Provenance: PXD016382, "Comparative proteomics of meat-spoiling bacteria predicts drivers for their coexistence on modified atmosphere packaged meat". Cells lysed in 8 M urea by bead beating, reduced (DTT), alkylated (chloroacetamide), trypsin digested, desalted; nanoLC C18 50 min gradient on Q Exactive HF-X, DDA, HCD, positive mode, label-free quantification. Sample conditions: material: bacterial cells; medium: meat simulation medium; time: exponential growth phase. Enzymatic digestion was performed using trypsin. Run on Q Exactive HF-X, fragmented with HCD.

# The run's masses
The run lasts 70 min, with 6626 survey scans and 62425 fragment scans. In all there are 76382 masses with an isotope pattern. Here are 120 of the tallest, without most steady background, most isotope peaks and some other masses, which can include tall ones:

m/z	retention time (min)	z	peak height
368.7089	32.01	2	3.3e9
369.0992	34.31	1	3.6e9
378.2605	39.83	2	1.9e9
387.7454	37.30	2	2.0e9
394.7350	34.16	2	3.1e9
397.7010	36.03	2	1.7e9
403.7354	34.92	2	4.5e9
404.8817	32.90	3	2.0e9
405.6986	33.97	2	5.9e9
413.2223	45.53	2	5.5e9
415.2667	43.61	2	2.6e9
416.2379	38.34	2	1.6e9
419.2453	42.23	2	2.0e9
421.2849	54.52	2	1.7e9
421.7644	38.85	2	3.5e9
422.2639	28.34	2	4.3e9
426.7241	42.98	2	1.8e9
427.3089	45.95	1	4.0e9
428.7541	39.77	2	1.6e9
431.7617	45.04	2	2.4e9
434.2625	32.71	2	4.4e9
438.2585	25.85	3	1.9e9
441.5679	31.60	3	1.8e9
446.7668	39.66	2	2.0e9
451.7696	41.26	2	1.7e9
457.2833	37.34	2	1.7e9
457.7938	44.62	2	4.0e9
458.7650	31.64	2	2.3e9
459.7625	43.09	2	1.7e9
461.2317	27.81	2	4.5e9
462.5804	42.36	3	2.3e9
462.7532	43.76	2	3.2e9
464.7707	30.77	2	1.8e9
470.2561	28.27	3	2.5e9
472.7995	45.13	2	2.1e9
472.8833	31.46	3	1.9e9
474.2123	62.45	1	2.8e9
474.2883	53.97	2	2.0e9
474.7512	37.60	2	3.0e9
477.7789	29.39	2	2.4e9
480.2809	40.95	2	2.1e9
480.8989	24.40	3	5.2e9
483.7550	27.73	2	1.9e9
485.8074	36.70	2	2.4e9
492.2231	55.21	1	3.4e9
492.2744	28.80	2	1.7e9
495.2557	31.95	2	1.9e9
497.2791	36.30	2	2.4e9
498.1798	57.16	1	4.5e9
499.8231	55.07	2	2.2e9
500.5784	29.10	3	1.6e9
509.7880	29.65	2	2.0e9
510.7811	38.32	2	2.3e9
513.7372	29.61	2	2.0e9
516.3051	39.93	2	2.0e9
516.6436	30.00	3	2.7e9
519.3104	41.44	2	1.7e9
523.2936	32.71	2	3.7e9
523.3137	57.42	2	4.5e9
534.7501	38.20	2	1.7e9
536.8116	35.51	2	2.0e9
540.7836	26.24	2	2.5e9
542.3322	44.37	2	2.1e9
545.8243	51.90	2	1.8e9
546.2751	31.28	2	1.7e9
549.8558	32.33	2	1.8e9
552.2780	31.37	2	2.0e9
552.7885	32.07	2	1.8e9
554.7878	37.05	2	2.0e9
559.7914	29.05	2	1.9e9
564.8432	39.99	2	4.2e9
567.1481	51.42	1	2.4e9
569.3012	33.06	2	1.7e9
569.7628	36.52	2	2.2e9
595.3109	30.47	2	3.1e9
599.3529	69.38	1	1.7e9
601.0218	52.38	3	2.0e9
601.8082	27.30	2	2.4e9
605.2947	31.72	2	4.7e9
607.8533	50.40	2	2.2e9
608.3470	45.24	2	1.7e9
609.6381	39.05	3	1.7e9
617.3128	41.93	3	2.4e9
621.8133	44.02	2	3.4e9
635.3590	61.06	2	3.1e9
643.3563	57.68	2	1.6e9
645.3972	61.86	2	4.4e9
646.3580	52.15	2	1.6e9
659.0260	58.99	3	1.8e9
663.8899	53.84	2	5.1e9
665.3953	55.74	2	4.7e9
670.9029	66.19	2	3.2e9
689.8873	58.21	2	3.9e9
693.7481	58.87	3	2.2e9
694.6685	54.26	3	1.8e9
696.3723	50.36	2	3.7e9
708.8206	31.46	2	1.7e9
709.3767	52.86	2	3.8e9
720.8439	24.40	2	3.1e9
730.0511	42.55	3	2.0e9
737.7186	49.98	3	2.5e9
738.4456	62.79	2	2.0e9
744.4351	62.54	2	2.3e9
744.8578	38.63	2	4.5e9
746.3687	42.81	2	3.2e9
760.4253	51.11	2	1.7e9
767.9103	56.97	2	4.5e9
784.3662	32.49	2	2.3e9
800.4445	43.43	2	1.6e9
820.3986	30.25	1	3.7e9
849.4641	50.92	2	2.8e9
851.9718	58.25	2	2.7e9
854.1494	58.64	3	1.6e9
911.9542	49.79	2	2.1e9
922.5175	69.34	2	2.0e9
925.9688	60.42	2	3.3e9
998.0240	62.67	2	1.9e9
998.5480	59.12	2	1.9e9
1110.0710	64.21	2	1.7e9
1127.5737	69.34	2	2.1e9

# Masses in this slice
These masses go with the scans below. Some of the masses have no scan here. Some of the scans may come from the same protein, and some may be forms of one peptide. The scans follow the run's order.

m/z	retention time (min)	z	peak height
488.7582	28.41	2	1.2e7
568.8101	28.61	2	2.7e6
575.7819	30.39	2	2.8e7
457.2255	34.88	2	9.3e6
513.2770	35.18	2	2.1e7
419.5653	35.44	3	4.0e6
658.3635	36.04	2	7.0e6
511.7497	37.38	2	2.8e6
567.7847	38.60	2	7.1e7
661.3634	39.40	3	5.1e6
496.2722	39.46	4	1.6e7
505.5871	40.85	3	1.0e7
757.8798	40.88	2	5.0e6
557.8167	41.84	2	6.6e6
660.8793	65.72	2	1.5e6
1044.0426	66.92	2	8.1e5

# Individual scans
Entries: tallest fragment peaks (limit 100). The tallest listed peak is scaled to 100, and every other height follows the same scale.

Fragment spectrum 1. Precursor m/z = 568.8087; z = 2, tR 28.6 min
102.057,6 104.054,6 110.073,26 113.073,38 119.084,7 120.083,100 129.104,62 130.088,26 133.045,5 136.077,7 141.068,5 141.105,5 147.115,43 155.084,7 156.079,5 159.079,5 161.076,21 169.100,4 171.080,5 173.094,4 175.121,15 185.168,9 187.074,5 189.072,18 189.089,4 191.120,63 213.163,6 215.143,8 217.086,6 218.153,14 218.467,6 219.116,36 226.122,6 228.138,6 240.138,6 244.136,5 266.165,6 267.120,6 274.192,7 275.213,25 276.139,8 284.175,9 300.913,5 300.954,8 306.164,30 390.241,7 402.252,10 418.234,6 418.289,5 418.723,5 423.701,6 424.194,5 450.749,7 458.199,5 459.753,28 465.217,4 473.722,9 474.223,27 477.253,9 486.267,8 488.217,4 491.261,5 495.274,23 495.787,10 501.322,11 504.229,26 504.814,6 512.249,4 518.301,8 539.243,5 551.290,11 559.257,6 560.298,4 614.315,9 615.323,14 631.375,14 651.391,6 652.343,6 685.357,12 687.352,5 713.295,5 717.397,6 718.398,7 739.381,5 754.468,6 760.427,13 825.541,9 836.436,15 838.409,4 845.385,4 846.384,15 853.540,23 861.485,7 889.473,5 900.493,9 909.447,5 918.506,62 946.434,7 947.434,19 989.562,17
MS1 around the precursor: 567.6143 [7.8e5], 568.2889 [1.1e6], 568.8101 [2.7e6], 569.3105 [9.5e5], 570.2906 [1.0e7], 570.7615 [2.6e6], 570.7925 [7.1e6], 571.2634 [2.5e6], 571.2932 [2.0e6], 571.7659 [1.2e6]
Matches: {"FAGTELQDKK": "near certain, 99%"}
Peak annotations:
* 147.12 = y1
* 275.21 = y2
* 390.24 = y3
* 518.30 = y4
* 760.43 = y6
* 861.49 = y7
* 918.51 = y8
* 459.75 = y8(2+)
* 495.27 = y9(2+)
* 219.12 = b2
* 276.14 = b3
* 129.10 = y1-18
* 130.09 = y1-17
* 900.49 = y8-18
* 450.75 = y8-18(2+)
* 486.27 = y9-18(2+)
* 488.22 = b5-18
* 845.39 = b8-17
* 191.12 = a2
* 560.30 = prec-17(2+)
* 102.06 = Imm-E
* 120.08 = Imm-F

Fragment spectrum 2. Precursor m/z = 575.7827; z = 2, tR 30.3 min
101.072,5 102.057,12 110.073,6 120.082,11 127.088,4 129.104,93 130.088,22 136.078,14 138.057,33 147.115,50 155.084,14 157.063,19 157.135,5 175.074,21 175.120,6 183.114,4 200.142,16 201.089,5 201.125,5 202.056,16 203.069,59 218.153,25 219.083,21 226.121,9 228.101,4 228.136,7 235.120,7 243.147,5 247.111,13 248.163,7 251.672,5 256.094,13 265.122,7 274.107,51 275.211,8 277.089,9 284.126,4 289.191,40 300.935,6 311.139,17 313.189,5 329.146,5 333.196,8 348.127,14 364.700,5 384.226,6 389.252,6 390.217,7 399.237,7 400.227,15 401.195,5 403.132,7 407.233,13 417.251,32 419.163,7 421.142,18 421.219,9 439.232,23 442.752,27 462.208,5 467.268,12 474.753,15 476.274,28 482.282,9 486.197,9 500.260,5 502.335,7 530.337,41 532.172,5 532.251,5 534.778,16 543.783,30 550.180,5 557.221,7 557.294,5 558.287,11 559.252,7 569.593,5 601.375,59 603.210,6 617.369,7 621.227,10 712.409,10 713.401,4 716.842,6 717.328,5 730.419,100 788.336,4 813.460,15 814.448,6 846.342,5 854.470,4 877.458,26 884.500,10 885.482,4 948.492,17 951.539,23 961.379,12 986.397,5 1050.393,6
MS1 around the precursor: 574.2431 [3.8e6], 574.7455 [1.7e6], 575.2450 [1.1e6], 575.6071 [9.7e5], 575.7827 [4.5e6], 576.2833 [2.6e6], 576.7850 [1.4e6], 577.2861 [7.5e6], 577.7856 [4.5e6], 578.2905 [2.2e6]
Matches: {"SDAM(ox)EAIQAAK": "near certain, 99%"}
Peak annotations:
* 147.12 = y1
* 218.15 = y2
* 289.19 = y3
* 417.25 = y4
* 530.34 = y5
* 601.38 = y6
* 730.42 = y7
* 877.46 = y8
* 439.23 = y8(2+)
* 948.49 = y9
* 474.75 = y9(2+)
* 203.07 = b2
* 274.11 = b3
* 421.14 = b4
* 621.23 = b6
* 129.10 = y1-18
* 130.09 = y1-17
* 200.14 = y2-18
* 201.13 = y2-17
* 400.23 = y4-17
* 712.41 = y7-18
* 813.46 = y8-64
* 407.23 = y8-64(2+)
* 884.50 = y9-64
* 442.75 = y9-64(2+)
* 256.09 = b3-18
* 403.13 = b4-18
* 175.07 = a2
* 543.78 = prec-64(2+)
* 201.09 = EA internal
* 219.08 = AM(ox) internal
* 277.09 = M(ox)E internal
* 313.19 = AIQ internal
* 348.13 = AM(ox)E internal
* 419.16 = AM(ox)EA internal
* 101.07 = Imm-Q
* 102.06 = Imm-E

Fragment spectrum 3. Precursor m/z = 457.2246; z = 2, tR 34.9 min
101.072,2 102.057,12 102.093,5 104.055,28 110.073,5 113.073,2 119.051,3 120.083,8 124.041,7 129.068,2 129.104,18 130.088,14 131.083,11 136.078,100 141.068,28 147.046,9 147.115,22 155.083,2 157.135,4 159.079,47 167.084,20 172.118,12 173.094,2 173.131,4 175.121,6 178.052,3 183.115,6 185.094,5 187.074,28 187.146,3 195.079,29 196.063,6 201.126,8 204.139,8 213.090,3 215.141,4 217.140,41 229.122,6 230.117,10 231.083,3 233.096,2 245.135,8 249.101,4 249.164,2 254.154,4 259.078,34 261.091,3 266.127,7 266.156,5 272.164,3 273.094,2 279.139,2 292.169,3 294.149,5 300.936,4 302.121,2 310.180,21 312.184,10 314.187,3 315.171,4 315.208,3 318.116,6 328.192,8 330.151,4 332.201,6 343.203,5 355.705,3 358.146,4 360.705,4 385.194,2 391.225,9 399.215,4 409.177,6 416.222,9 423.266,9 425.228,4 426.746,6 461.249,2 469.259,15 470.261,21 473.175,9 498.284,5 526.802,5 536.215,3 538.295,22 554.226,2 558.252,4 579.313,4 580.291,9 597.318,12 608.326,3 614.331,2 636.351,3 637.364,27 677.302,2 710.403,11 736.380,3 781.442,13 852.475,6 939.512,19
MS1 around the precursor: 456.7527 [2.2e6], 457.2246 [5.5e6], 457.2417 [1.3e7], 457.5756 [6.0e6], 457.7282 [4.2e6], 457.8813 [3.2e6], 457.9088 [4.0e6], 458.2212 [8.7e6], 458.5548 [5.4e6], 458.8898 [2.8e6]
Matches: {"EM(ox)VDLYK": "very likely, 90%"}
Peak annotations:
* 147.12 = y1
* 310.18 = y2
* 423.27 = y3
* 538.30 = y4
* 637.36 = y5
* 129.10 = y1-18
* 130.09 = y1-17
* 292.17 = y2-18
* 213.09 = b2-64
* 259.08 = b2-18
* 358.15 = b3-18
* 473.18 = b4-18
* 102.06 = a1
* 425.23 = prec-64(2+)
* 328.19 = VDL internal
* 104.06 = Imm-M
* 136.08 = Imm-Y
Likely also present: GEMISAAIQHQGK, 3+, precursor 457.24. Ions: b2 187.07, y2 204.14, b3 318.12, y4 469.26, y5 597.32, y6 710.40, y7 781.44, y8 852.48, y9 939.51

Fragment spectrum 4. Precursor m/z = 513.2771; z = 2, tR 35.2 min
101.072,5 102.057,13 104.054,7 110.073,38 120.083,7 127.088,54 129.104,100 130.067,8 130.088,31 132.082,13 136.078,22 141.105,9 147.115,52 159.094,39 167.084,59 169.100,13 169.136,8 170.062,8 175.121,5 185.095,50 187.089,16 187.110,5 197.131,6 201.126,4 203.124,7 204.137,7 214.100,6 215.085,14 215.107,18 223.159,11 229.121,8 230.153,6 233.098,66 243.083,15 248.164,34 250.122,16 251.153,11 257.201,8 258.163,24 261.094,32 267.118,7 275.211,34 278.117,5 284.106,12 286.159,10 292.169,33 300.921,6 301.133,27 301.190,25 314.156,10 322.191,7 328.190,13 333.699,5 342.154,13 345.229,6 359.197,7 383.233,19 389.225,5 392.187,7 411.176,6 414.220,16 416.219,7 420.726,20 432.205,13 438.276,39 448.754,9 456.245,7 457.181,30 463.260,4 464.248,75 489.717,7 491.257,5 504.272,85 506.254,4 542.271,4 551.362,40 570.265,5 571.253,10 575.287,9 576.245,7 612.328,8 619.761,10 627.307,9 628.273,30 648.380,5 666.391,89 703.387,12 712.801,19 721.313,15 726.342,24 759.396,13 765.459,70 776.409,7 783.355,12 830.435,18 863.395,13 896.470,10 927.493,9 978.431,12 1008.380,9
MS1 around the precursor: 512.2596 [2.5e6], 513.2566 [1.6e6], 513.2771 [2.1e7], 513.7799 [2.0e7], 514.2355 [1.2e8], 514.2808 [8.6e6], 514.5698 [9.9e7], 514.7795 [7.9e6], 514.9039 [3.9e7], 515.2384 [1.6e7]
Matches: {"EMVDLYKK": "near certain, 99%"}
Peak annotations:
* 147.12 = y1
* 275.21 = y2
* 438.28 = y3
* 551.36 = y4
* 666.39 = y5
* 333.70 = y5(2+)
* 765.46 = y6
* 383.23 = y6(2+)
* 448.75 = y7(2+)
* 261.09 = b2
* 129.10 = y1-18
* 130.09 = y1-17
* 257.20 = y2-18
* 648.38 = y5-18
* 243.08 = b2-18
* 342.15 = b3-18
* 457.18 = b4-18
* 570.27 = b5-18
* 102.06 = a1
* 233.10 = a2
* 504.27 = prec-18(2+)
* 328.19 = VDL internal
* 392.19 = DLY internal
* 491.26 = VDLY internal
* 104.05 = Imm-M
* 136.08 = Imm-Y

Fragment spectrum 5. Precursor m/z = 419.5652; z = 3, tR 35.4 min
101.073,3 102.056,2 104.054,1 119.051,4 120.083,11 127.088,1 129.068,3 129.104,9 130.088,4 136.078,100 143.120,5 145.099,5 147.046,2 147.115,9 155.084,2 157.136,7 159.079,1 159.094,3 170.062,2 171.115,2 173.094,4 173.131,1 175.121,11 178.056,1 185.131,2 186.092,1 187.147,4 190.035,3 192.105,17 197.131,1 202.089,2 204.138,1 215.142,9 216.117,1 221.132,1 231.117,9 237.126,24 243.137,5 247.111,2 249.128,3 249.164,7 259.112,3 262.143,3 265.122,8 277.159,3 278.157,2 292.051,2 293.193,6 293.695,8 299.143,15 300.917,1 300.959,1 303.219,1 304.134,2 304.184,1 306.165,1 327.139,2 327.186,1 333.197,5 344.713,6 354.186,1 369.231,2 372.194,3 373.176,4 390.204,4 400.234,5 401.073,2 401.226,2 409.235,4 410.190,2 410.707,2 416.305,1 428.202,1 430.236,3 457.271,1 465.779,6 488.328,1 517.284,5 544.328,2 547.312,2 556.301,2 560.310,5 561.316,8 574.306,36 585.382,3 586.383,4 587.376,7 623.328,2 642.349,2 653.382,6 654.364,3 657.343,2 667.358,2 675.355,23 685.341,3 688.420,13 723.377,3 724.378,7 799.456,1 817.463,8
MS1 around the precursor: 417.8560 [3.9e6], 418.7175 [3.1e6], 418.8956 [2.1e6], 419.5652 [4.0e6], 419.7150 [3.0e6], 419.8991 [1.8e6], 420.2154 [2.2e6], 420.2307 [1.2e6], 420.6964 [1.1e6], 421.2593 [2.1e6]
Matches: {"YYLETGNIKR": "near certain, 99%"}
Peak annotations:
* 175.12 = y1
* 303.22 = y2
* 416.31 = y3
* 587.38 = y5
* 688.42 = y6
* 344.71 = y6(2+)
* 817.46 = y7
* 409.24 = y7(2+)
* 465.78 = y8(2+)
* 547.31 = y9(2+)
* 327.14 = b2
* 799.46 = y7-18
* 400.23 = y7-18(2+)
* 299.14 = a2
* 102.06 = Imm-E
* 136.08 = Imm-Y

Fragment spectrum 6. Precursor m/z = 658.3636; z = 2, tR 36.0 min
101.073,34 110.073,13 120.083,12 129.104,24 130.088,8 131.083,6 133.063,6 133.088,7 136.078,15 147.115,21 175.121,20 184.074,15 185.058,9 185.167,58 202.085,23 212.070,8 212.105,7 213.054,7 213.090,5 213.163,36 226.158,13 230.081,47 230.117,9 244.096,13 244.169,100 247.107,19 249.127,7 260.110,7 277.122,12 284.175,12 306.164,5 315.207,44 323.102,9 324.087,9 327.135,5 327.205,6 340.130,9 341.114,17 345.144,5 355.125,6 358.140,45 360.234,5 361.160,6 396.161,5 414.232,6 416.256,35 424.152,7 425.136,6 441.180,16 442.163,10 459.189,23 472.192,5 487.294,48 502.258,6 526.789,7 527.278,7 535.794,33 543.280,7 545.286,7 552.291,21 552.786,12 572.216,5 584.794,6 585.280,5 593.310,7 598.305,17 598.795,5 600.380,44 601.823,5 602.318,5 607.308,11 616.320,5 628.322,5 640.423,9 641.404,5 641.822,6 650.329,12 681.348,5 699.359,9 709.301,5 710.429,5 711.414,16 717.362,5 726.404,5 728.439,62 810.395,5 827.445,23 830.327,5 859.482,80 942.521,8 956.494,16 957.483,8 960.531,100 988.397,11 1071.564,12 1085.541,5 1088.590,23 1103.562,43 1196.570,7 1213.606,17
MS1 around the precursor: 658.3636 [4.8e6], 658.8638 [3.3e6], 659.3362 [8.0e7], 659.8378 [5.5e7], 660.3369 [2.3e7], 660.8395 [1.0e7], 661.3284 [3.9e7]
Matches: {"IVFETQNSIHK": "very likely, 95%"}
Peak annotations:
* 147.12 = y1
* 284.18 = y2
* 726.40 = y6
* 827.45 = y7
* 414.23 = y7(2+)
* 956.49 = y8
* 1103.56 = y9
* 552.29 = y9(2+)
* 601.82 = y10(2+)
* 213.16 = b2
* 360.23 = b3
* 129.10 = y1-18
* 130.09 = y1-17
* 1085.54 = y9-18
* 543.28 = y9-18(2+)
* 593.31 = y10-17(2+)
* 185.17 = a2
* 101.07 = Imm-Q
* 110.07 = Imm-H
* 120.08 = Imm-F

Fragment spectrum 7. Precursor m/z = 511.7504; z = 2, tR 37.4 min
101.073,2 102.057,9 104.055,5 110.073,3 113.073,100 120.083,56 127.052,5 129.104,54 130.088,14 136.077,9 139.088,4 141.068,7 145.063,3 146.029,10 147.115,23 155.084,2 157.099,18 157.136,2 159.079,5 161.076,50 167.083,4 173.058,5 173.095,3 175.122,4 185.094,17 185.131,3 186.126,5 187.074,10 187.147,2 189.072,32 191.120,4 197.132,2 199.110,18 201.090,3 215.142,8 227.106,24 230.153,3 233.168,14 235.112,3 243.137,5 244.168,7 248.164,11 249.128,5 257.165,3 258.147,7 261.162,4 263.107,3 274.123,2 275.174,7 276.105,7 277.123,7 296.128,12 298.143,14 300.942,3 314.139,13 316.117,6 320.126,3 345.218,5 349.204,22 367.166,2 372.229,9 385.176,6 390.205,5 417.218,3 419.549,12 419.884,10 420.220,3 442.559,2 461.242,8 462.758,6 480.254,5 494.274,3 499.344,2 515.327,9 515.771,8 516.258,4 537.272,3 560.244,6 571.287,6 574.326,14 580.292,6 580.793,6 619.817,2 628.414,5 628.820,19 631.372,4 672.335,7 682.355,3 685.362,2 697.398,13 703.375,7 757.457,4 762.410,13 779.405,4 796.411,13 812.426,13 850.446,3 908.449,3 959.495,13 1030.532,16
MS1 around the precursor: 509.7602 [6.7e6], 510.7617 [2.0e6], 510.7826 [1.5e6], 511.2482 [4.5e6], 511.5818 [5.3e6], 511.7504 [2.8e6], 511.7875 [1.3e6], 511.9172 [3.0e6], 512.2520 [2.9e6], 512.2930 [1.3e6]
Matches: {"GDFELADQK": "near certain, 99%"}
Peak annotations:
* 147.12 = y1
* 275.17 = y2
* 390.21 = y3
* 461.24 = y4
* 574.33 = y5
* 703.38 = y6
* 850.45 = y7
* 173.06 = b2
* 320.13 = b3
* 129.10 = y1-18
* 130.09 = y1-17
* 257.17 = y2-18
* 258.15 = y2-17
* 685.36 = y6-18
* 417.22 = y7-17(2+)
* 145.06 = a2
* 101.07 = Imm-Q
* 102.06 = Imm-E
* 120.08 = Imm-F
Likely also present: GMSPEAFDGKYTTK, 3+, precursor 511.25. Ions: b2 189.07, y2 248.16, b3 276.11, y6 697.40, y7 812.43, y8 959.50, y9 1030.53

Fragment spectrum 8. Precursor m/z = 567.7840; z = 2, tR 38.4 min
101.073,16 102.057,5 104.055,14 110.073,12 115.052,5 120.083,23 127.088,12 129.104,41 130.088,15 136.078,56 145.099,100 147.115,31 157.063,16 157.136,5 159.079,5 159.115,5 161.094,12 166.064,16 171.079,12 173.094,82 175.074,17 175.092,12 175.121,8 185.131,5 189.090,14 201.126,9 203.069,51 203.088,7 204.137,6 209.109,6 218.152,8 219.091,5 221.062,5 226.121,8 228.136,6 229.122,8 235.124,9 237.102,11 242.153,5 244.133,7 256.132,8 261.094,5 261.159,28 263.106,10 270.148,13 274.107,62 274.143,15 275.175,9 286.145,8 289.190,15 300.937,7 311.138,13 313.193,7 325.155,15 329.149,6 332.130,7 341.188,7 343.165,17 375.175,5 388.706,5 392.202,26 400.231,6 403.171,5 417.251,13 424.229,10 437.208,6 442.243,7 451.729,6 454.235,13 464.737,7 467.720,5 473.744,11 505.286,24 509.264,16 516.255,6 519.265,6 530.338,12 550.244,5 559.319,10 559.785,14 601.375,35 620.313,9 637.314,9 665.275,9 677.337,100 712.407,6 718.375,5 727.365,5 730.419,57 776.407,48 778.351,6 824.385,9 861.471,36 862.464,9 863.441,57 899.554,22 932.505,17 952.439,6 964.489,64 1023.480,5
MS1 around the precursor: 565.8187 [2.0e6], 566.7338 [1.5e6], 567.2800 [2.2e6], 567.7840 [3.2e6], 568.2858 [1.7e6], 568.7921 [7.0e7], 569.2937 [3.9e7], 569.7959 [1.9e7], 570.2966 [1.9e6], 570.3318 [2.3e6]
Relative to scan 2, the neutral mass is about 16.00 Da lighter. Shared peaks include scan 2's b3, y1, y2, y3, y4, y5, y6 and y7. Shifted by that mass: scan 2's y9 to 932.51.
Matches: {"SDAMEAIQAAK": "near certain, 99%"}
Peak annotations:
* 147.12 = y1
* 218.15 = y2
* 289.19 = y3
* 417.25 = y4
* 530.34 = y5
* 601.38 = y6
* 730.42 = y7
* 932.51 = y9
* 203.07 = b2
* 274.11 = b3
* 129.10 = y1-18
* 130.09 = y1-17
* 201.13 = y2-17
* 712.41 = y7-18
* 175.07 = a2
* 313.19 = AIQ internal
* 332.13 = AME internal
* 403.17 = AMEA internal
* 101.07 = Imm-Q
* 102.06 = Imm-E
* 104.06 = Imm-M

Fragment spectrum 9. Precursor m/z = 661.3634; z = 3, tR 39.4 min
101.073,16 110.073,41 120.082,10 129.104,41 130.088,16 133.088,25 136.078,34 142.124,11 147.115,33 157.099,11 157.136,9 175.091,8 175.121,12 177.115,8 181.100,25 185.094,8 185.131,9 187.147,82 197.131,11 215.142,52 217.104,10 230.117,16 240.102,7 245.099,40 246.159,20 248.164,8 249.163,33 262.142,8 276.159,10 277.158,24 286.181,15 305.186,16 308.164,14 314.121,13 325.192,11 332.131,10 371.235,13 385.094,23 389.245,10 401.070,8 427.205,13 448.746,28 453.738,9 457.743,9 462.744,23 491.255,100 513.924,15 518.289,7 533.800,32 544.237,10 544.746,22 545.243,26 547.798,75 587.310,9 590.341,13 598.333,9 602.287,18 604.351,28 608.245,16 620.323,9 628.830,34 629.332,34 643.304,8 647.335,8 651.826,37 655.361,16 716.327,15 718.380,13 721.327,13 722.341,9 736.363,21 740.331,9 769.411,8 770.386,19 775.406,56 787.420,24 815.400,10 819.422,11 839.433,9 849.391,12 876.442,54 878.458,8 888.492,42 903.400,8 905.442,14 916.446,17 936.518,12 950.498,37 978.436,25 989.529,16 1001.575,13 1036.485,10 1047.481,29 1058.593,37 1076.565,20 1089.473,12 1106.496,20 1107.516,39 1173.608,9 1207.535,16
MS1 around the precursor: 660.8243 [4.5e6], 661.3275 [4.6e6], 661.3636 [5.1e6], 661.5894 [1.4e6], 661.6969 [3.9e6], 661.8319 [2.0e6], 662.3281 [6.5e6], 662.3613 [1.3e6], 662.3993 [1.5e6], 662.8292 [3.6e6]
Matches: {"SPFRPTTHGLILNNEGTK": "near certain, 99%"}
Peak annotations:
* 147.12 = y1
* 248.16 = y2
* 305.19 = y3
* 775.41 = y7
* 888.49 = y8
* 1001.58 = y9
* 1058.59 = y10
* 598.33 = y11(2+)
* 185.09 = b2
* 787.42 = b7
* 462.74 = b8(2+)
* 491.26 = b9(2+)
* 547.80 = b10(2+)
* 129.10 = y1-18
* 130.09 = y1-17
* 769.41 = b7-18
* 770.39 = b7-17
* 453.74 = b8-18(2+)
* 157.10 = a2
* 655.36 = prec-18(3+)
* 110.07 = Imm-H
* 120.08 = Imm-F
Likely also present: M(ox)PSIGTAEELEK, 2+, precursor 660.83. Ions: b2 245.10, y2 276.16, b3 332.13, y3 389.25, y4 518.29, y5 647.34, y7 819.42, y8 876.44, y9 989.53, y10 1076.57, y11 1173.61

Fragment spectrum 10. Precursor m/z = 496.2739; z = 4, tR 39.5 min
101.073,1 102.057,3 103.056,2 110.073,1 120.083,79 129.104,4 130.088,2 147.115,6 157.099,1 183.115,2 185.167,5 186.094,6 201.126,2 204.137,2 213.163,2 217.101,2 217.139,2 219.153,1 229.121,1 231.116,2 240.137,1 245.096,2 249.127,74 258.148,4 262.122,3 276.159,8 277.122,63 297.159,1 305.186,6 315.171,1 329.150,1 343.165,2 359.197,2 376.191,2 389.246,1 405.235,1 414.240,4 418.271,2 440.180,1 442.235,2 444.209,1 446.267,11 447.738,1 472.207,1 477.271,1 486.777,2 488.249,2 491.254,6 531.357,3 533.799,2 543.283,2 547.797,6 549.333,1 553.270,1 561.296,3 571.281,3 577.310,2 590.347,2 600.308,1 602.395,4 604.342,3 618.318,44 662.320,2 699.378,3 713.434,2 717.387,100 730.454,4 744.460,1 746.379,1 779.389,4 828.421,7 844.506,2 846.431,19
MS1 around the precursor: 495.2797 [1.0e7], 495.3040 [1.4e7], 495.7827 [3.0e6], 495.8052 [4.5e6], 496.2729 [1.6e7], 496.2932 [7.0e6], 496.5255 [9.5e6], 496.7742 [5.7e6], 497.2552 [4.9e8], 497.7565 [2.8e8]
The same neutral mass as scan 9, at another charge and at about the same time. The peaks in common include that scan's b9(2+), b10(2+), y1 and y3.
Matches: {"SPFRPTTHGLILNNEGTK": "very likely, 90%"}
Peak annotations:
* 147.12 = y1
* 305.19 = y3
* 662.32 = y6
* 699.38 = y13(2+)
* 491.25 = b9(2+)
* 547.80 = b10(2+)
* 604.34 = b11(2+)
* 129.10 = y1-18
* 130.09 = y1-17
* 157.10 = a2
* 102.06 = Imm-E
* 110.07 = Imm-H
* 120.08 = Imm-F
Likely also present: FNQALITGK, 2+, precursor 496.29. Ions: y2 204.14, b2 262.12, y4 418.27, y5 531.36, y6 602.40, y7 730.45, y8 844.51

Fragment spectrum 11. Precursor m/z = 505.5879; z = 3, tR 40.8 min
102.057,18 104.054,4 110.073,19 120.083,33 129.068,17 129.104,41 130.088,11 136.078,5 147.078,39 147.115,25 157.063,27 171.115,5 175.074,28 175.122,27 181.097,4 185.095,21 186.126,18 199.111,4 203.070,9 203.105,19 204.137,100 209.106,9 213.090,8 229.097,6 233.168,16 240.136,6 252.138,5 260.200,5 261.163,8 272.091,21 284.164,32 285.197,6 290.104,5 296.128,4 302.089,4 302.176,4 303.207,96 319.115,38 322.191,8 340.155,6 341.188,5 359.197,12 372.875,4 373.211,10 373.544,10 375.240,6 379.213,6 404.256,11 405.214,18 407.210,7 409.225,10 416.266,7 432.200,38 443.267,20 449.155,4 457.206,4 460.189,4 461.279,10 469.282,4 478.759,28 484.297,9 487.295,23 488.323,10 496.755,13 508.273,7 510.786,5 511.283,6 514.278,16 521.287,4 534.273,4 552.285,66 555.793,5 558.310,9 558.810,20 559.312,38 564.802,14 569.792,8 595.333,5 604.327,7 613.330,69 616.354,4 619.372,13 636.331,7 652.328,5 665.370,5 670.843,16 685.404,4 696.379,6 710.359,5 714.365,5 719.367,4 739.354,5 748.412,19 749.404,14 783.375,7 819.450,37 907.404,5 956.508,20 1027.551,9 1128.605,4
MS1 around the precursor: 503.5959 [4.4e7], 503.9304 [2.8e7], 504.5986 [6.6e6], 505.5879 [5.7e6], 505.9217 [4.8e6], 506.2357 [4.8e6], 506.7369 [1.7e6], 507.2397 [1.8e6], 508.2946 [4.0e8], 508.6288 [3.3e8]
Matches: {"SSDPTAHAEMSLIR": "near certain, 99%"}
Peak annotations:
* 175.12 = y1
* 488.32 = y4
* 619.37 = y5
* 748.41 = y6
* 819.45 = y7
* 956.51 = y8
* 478.76 = y8(2+)
* 1027.55 = y9
* 514.28 = y9(2+)
* 1128.61 = y10
* 564.80 = y10(2+)
* 613.33 = y11(2+)
* 409.23 = y11(3+)
* 670.84 = y12(2+)
* 714.37 = y13(2+)
* 175.07 = b2
* 290.10 = b3
* 555.79 = y10-18(2+)
* 604.33 = y11-18(2+)
* 157.06 = b2-18
* 272.09 = b3-18
* 147.08 = a2
* 407.21 = PTAH internal
* 102.06 = Imm-E
* 104.05 = Imm-M
* 110.07 = Imm-H

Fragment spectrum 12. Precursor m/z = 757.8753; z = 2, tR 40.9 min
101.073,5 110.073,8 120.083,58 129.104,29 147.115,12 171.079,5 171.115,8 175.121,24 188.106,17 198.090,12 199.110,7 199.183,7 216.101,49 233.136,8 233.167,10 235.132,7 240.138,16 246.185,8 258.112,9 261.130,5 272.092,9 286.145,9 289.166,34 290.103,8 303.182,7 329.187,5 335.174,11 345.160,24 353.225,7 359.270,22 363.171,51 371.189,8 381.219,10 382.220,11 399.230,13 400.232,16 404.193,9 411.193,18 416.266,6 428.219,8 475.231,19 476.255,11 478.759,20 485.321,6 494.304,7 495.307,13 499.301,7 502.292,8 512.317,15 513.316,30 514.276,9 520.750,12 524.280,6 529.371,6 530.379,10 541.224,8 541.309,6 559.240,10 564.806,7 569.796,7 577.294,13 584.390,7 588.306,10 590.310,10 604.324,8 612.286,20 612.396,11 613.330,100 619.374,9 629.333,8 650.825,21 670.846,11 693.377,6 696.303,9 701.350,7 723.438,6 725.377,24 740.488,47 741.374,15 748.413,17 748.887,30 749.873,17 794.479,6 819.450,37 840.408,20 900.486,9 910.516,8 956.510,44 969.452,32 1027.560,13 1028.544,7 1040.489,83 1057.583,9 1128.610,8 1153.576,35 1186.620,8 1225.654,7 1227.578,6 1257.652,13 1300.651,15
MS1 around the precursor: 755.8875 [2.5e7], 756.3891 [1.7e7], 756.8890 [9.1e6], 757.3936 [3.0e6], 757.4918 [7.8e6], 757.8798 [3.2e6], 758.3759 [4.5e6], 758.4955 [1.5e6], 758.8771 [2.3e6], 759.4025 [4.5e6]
Same neutral mass as scan 11, in a different charge state and at about the same time. Shared peaks include scan 11's y6, y7, y8, y8(2+), y9(2+), y10(2+), y11(2+) and y12(2+).
Matches: {"SSDPTAHAEMSLIR": "near certain, 99%"}
Peak annotations:
* 175.12 = y1
* 619.37 = y5
* 748.41 = y6
* 819.45 = y7
* 956.51 = y8
* 478.76 = y8(2+)
* 514.28 = y9(2+)
* 564.81 = y10(2+)
* 1225.65 = y11
* 613.33 = y11(2+)
* 670.85 = y12(2+)
* 290.10 = b3
* 559.24 = b6
* 696.30 = b7
* 604.32 = y11-18(2+)
* 272.09 = b3-18
* 110.07 = Imm-H

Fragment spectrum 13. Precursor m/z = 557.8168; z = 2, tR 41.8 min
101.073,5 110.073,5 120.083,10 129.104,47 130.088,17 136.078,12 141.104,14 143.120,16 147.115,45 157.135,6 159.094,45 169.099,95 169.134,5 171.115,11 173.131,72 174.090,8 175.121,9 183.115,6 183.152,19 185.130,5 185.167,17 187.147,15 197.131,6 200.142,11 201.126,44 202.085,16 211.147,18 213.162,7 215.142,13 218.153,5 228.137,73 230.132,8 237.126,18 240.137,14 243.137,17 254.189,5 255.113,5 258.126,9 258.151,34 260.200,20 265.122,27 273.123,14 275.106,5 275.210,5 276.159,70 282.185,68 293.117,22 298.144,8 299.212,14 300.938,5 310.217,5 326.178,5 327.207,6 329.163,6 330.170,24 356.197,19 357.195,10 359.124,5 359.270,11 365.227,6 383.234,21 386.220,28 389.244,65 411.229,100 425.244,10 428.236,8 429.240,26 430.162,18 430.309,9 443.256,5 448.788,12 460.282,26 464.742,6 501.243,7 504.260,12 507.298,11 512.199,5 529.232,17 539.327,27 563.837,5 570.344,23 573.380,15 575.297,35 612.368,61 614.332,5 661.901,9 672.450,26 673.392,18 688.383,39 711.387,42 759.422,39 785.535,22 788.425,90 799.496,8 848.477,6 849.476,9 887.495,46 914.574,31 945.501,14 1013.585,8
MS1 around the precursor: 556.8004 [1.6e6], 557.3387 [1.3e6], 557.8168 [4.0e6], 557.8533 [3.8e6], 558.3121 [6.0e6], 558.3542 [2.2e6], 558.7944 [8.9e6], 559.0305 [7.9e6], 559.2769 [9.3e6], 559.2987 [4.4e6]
Matches: {"GGLVDNEAVLK": "near certain, 99%"}
Peak annotations:
* 147.12 = y1
* 260.20 = y2
* 359.27 = y3
* 430.31 = y4
* 673.39 = y6
* 788.43 = y7
* 887.50 = y8
* 228.14 = b3
* 327.21 = b4
* 129.10 = y1-18
* 130.09 = y1-17
* 200.14 = a3
* 299.21 = a4
Likely also present: SLEIVANLKK, 2+, precursor 557.85. Ions: b2 201.13, y2 275.21, b3 330.17, b4 443.26, y5 573.38, y6 672.45, y7 785.54, y8 914.57

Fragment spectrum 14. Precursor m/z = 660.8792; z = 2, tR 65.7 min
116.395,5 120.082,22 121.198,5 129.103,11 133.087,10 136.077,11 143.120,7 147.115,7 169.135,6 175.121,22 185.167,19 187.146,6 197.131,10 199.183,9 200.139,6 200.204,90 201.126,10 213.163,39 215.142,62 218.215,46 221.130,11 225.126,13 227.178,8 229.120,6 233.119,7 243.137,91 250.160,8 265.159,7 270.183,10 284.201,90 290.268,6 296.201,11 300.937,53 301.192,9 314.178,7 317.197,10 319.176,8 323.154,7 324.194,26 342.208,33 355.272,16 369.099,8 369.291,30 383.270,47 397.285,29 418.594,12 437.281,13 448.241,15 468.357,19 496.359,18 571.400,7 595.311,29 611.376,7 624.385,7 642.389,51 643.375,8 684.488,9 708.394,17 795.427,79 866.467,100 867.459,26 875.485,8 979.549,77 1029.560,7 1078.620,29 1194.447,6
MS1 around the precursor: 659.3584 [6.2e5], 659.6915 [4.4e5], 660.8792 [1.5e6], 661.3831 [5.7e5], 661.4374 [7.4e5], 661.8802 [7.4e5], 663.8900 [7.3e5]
Matches: {"ELVLASLFMAAR": "near certain, 99%"}
Peak annotations:
* 175.12 = y1
* 317.20 = y3
* 448.24 = y4
* 595.31 = y5
* 708.39 = y6
* 795.43 = y7
* 866.47 = y8
* 979.55 = y9
* 1078.62 = y10
* 243.14 = b2
* 342.21 = b3
* 225.13 = b2-18
* 324.19 = b3-18
* 437.28 = b4-18
* 215.14 = a2
* 185.17 = LV-28 internal
* 201.13 = SL internal
* 213.16 = LV internal
* 284.20 = VLA internal
* 397.29 = LVLA internal
* 120.08 = Imm-F

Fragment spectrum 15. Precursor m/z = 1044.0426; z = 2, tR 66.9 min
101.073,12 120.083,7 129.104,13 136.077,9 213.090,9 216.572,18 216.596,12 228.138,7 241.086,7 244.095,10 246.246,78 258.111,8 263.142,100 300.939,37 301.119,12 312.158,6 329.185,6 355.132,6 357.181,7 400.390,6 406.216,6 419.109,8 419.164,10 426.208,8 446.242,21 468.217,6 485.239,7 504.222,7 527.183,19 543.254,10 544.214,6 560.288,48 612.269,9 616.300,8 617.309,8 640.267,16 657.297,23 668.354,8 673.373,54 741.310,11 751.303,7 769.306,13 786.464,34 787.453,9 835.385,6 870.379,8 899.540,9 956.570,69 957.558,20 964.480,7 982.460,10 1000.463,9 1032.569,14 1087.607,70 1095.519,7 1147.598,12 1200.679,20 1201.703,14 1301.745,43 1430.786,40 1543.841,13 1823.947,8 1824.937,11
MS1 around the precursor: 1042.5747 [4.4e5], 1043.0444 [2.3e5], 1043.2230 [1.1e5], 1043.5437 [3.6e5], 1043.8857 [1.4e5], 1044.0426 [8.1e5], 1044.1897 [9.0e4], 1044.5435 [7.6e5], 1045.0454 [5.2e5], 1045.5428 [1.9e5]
Matches: {"GDQENLETIMGLIINGGNAK": "near certain, 99%"}
Peak annotations:
* 446.24 = y5
* 560.29 = y6
* 673.37 = y7
* 786.46 = y8
* 899.54 = y9
* 956.57 = y10
* 1087.61 = y11
* 1200.68 = y12
* 1301.75 = y13
* 1430.79 = y14
* 301.12 = b3
* 544.21 = b5
* 657.30 = b6
* 1000.46 = b9
* 129.10 = y1-18
* 543.25 = y6-17
* 527.18 = b5-17
* 640.27 = b6-17
* 769.31 = b7-17
* 982.46 = b9-18
* 228.14 = NL internal
* 244.10 = DQ internal
* 258.11 = QE internal
* 357.18 = ENL internal
* 485.24 = QENL internal
* 101.07 = Imm-Q

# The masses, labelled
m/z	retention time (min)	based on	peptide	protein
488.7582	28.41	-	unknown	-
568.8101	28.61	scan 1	FAGTELQDKK	D-3-phosphoglycerate dehydrogenase (A0AAW9JU40)
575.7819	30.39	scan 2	SDAM(ox)EAIQAAK	PTS lactose/cellobiose transporter subunit IIA (A0AAW9K2G7)
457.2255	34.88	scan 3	EM(ox)VDLYK	PTS lactose/cellobiose transporter subunit IIA (A0AAW9K2G7)
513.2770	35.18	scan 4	EMVDLYKK	PTS lactose/cellobiose transporter subunit IIA (A0AAW9K2G7)
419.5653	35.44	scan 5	YYLETGNIKR	D-3-phosphoglycerate dehydrogenase (A0AAW9JU40)
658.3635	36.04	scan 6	IVFETQNSIHK	Nucleoside deaminase (A0AAW9JUK0)
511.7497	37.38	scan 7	GDFELADQK	PTS lactose/cellobiose transporter subunit IIA (A0AAW9K2G7)
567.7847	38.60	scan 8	SDAMEAIQAAK	PTS lactose/cellobiose transporter subunit IIA (A0AAW9K2G7)
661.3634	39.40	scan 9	SPFRPTTHGLILNNEGTK	Nucleoside deaminase (A0AAW9JUK0)
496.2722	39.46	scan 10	SPFRPTTHGLILNNEGTK	Nucleoside deaminase (A0AAW9JUK0)
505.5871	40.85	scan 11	SSDPTAHAEMSLIR	Nucleoside deaminase (A0AAW9JUK0)
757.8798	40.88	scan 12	SSDPTAHAEMSLIR	Nucleoside deaminase (A0AAW9JUK0)
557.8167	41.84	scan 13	GGLVDNEAVLK	D-3-phosphoglycerate dehydrogenase (A0AAW9JU40)
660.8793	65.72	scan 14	ELVLASLFMAAR	D-3-phosphoglycerate dehydrogenase (A0AAW9JU40)
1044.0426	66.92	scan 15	GDQENLETIMGLIINGGNAK	PTS lactose/cellobiose transporter subunit IIA (A0AAW9K2G7)

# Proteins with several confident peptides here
- Scans 1, 5, 13 and 14: 4 peptides of D-3-phosphoglycerate dehydrogenase (RAK27_00855, A0AAW9JU40). These scans cover residues 89-100, 130-139, 232-242 and 294-303 of its 397 residues.
- Scans 2, 3, 4, 7, 8 and 15: 5 peptides of PTS lactose/cellobiose transporter subunit IIA (RAK27_08295, A0AAW9K2G7). These scans cover residues 2-32, 34-42 and 95-102 of its 109 residues.
- Scans 6, 9, 10, 11 and 12: 3 peptides of Nucleoside deaminase (RAK27_11455, A0AAW9JUK0). These scans cover residues 36-60 and 126-143 of its 149 residues.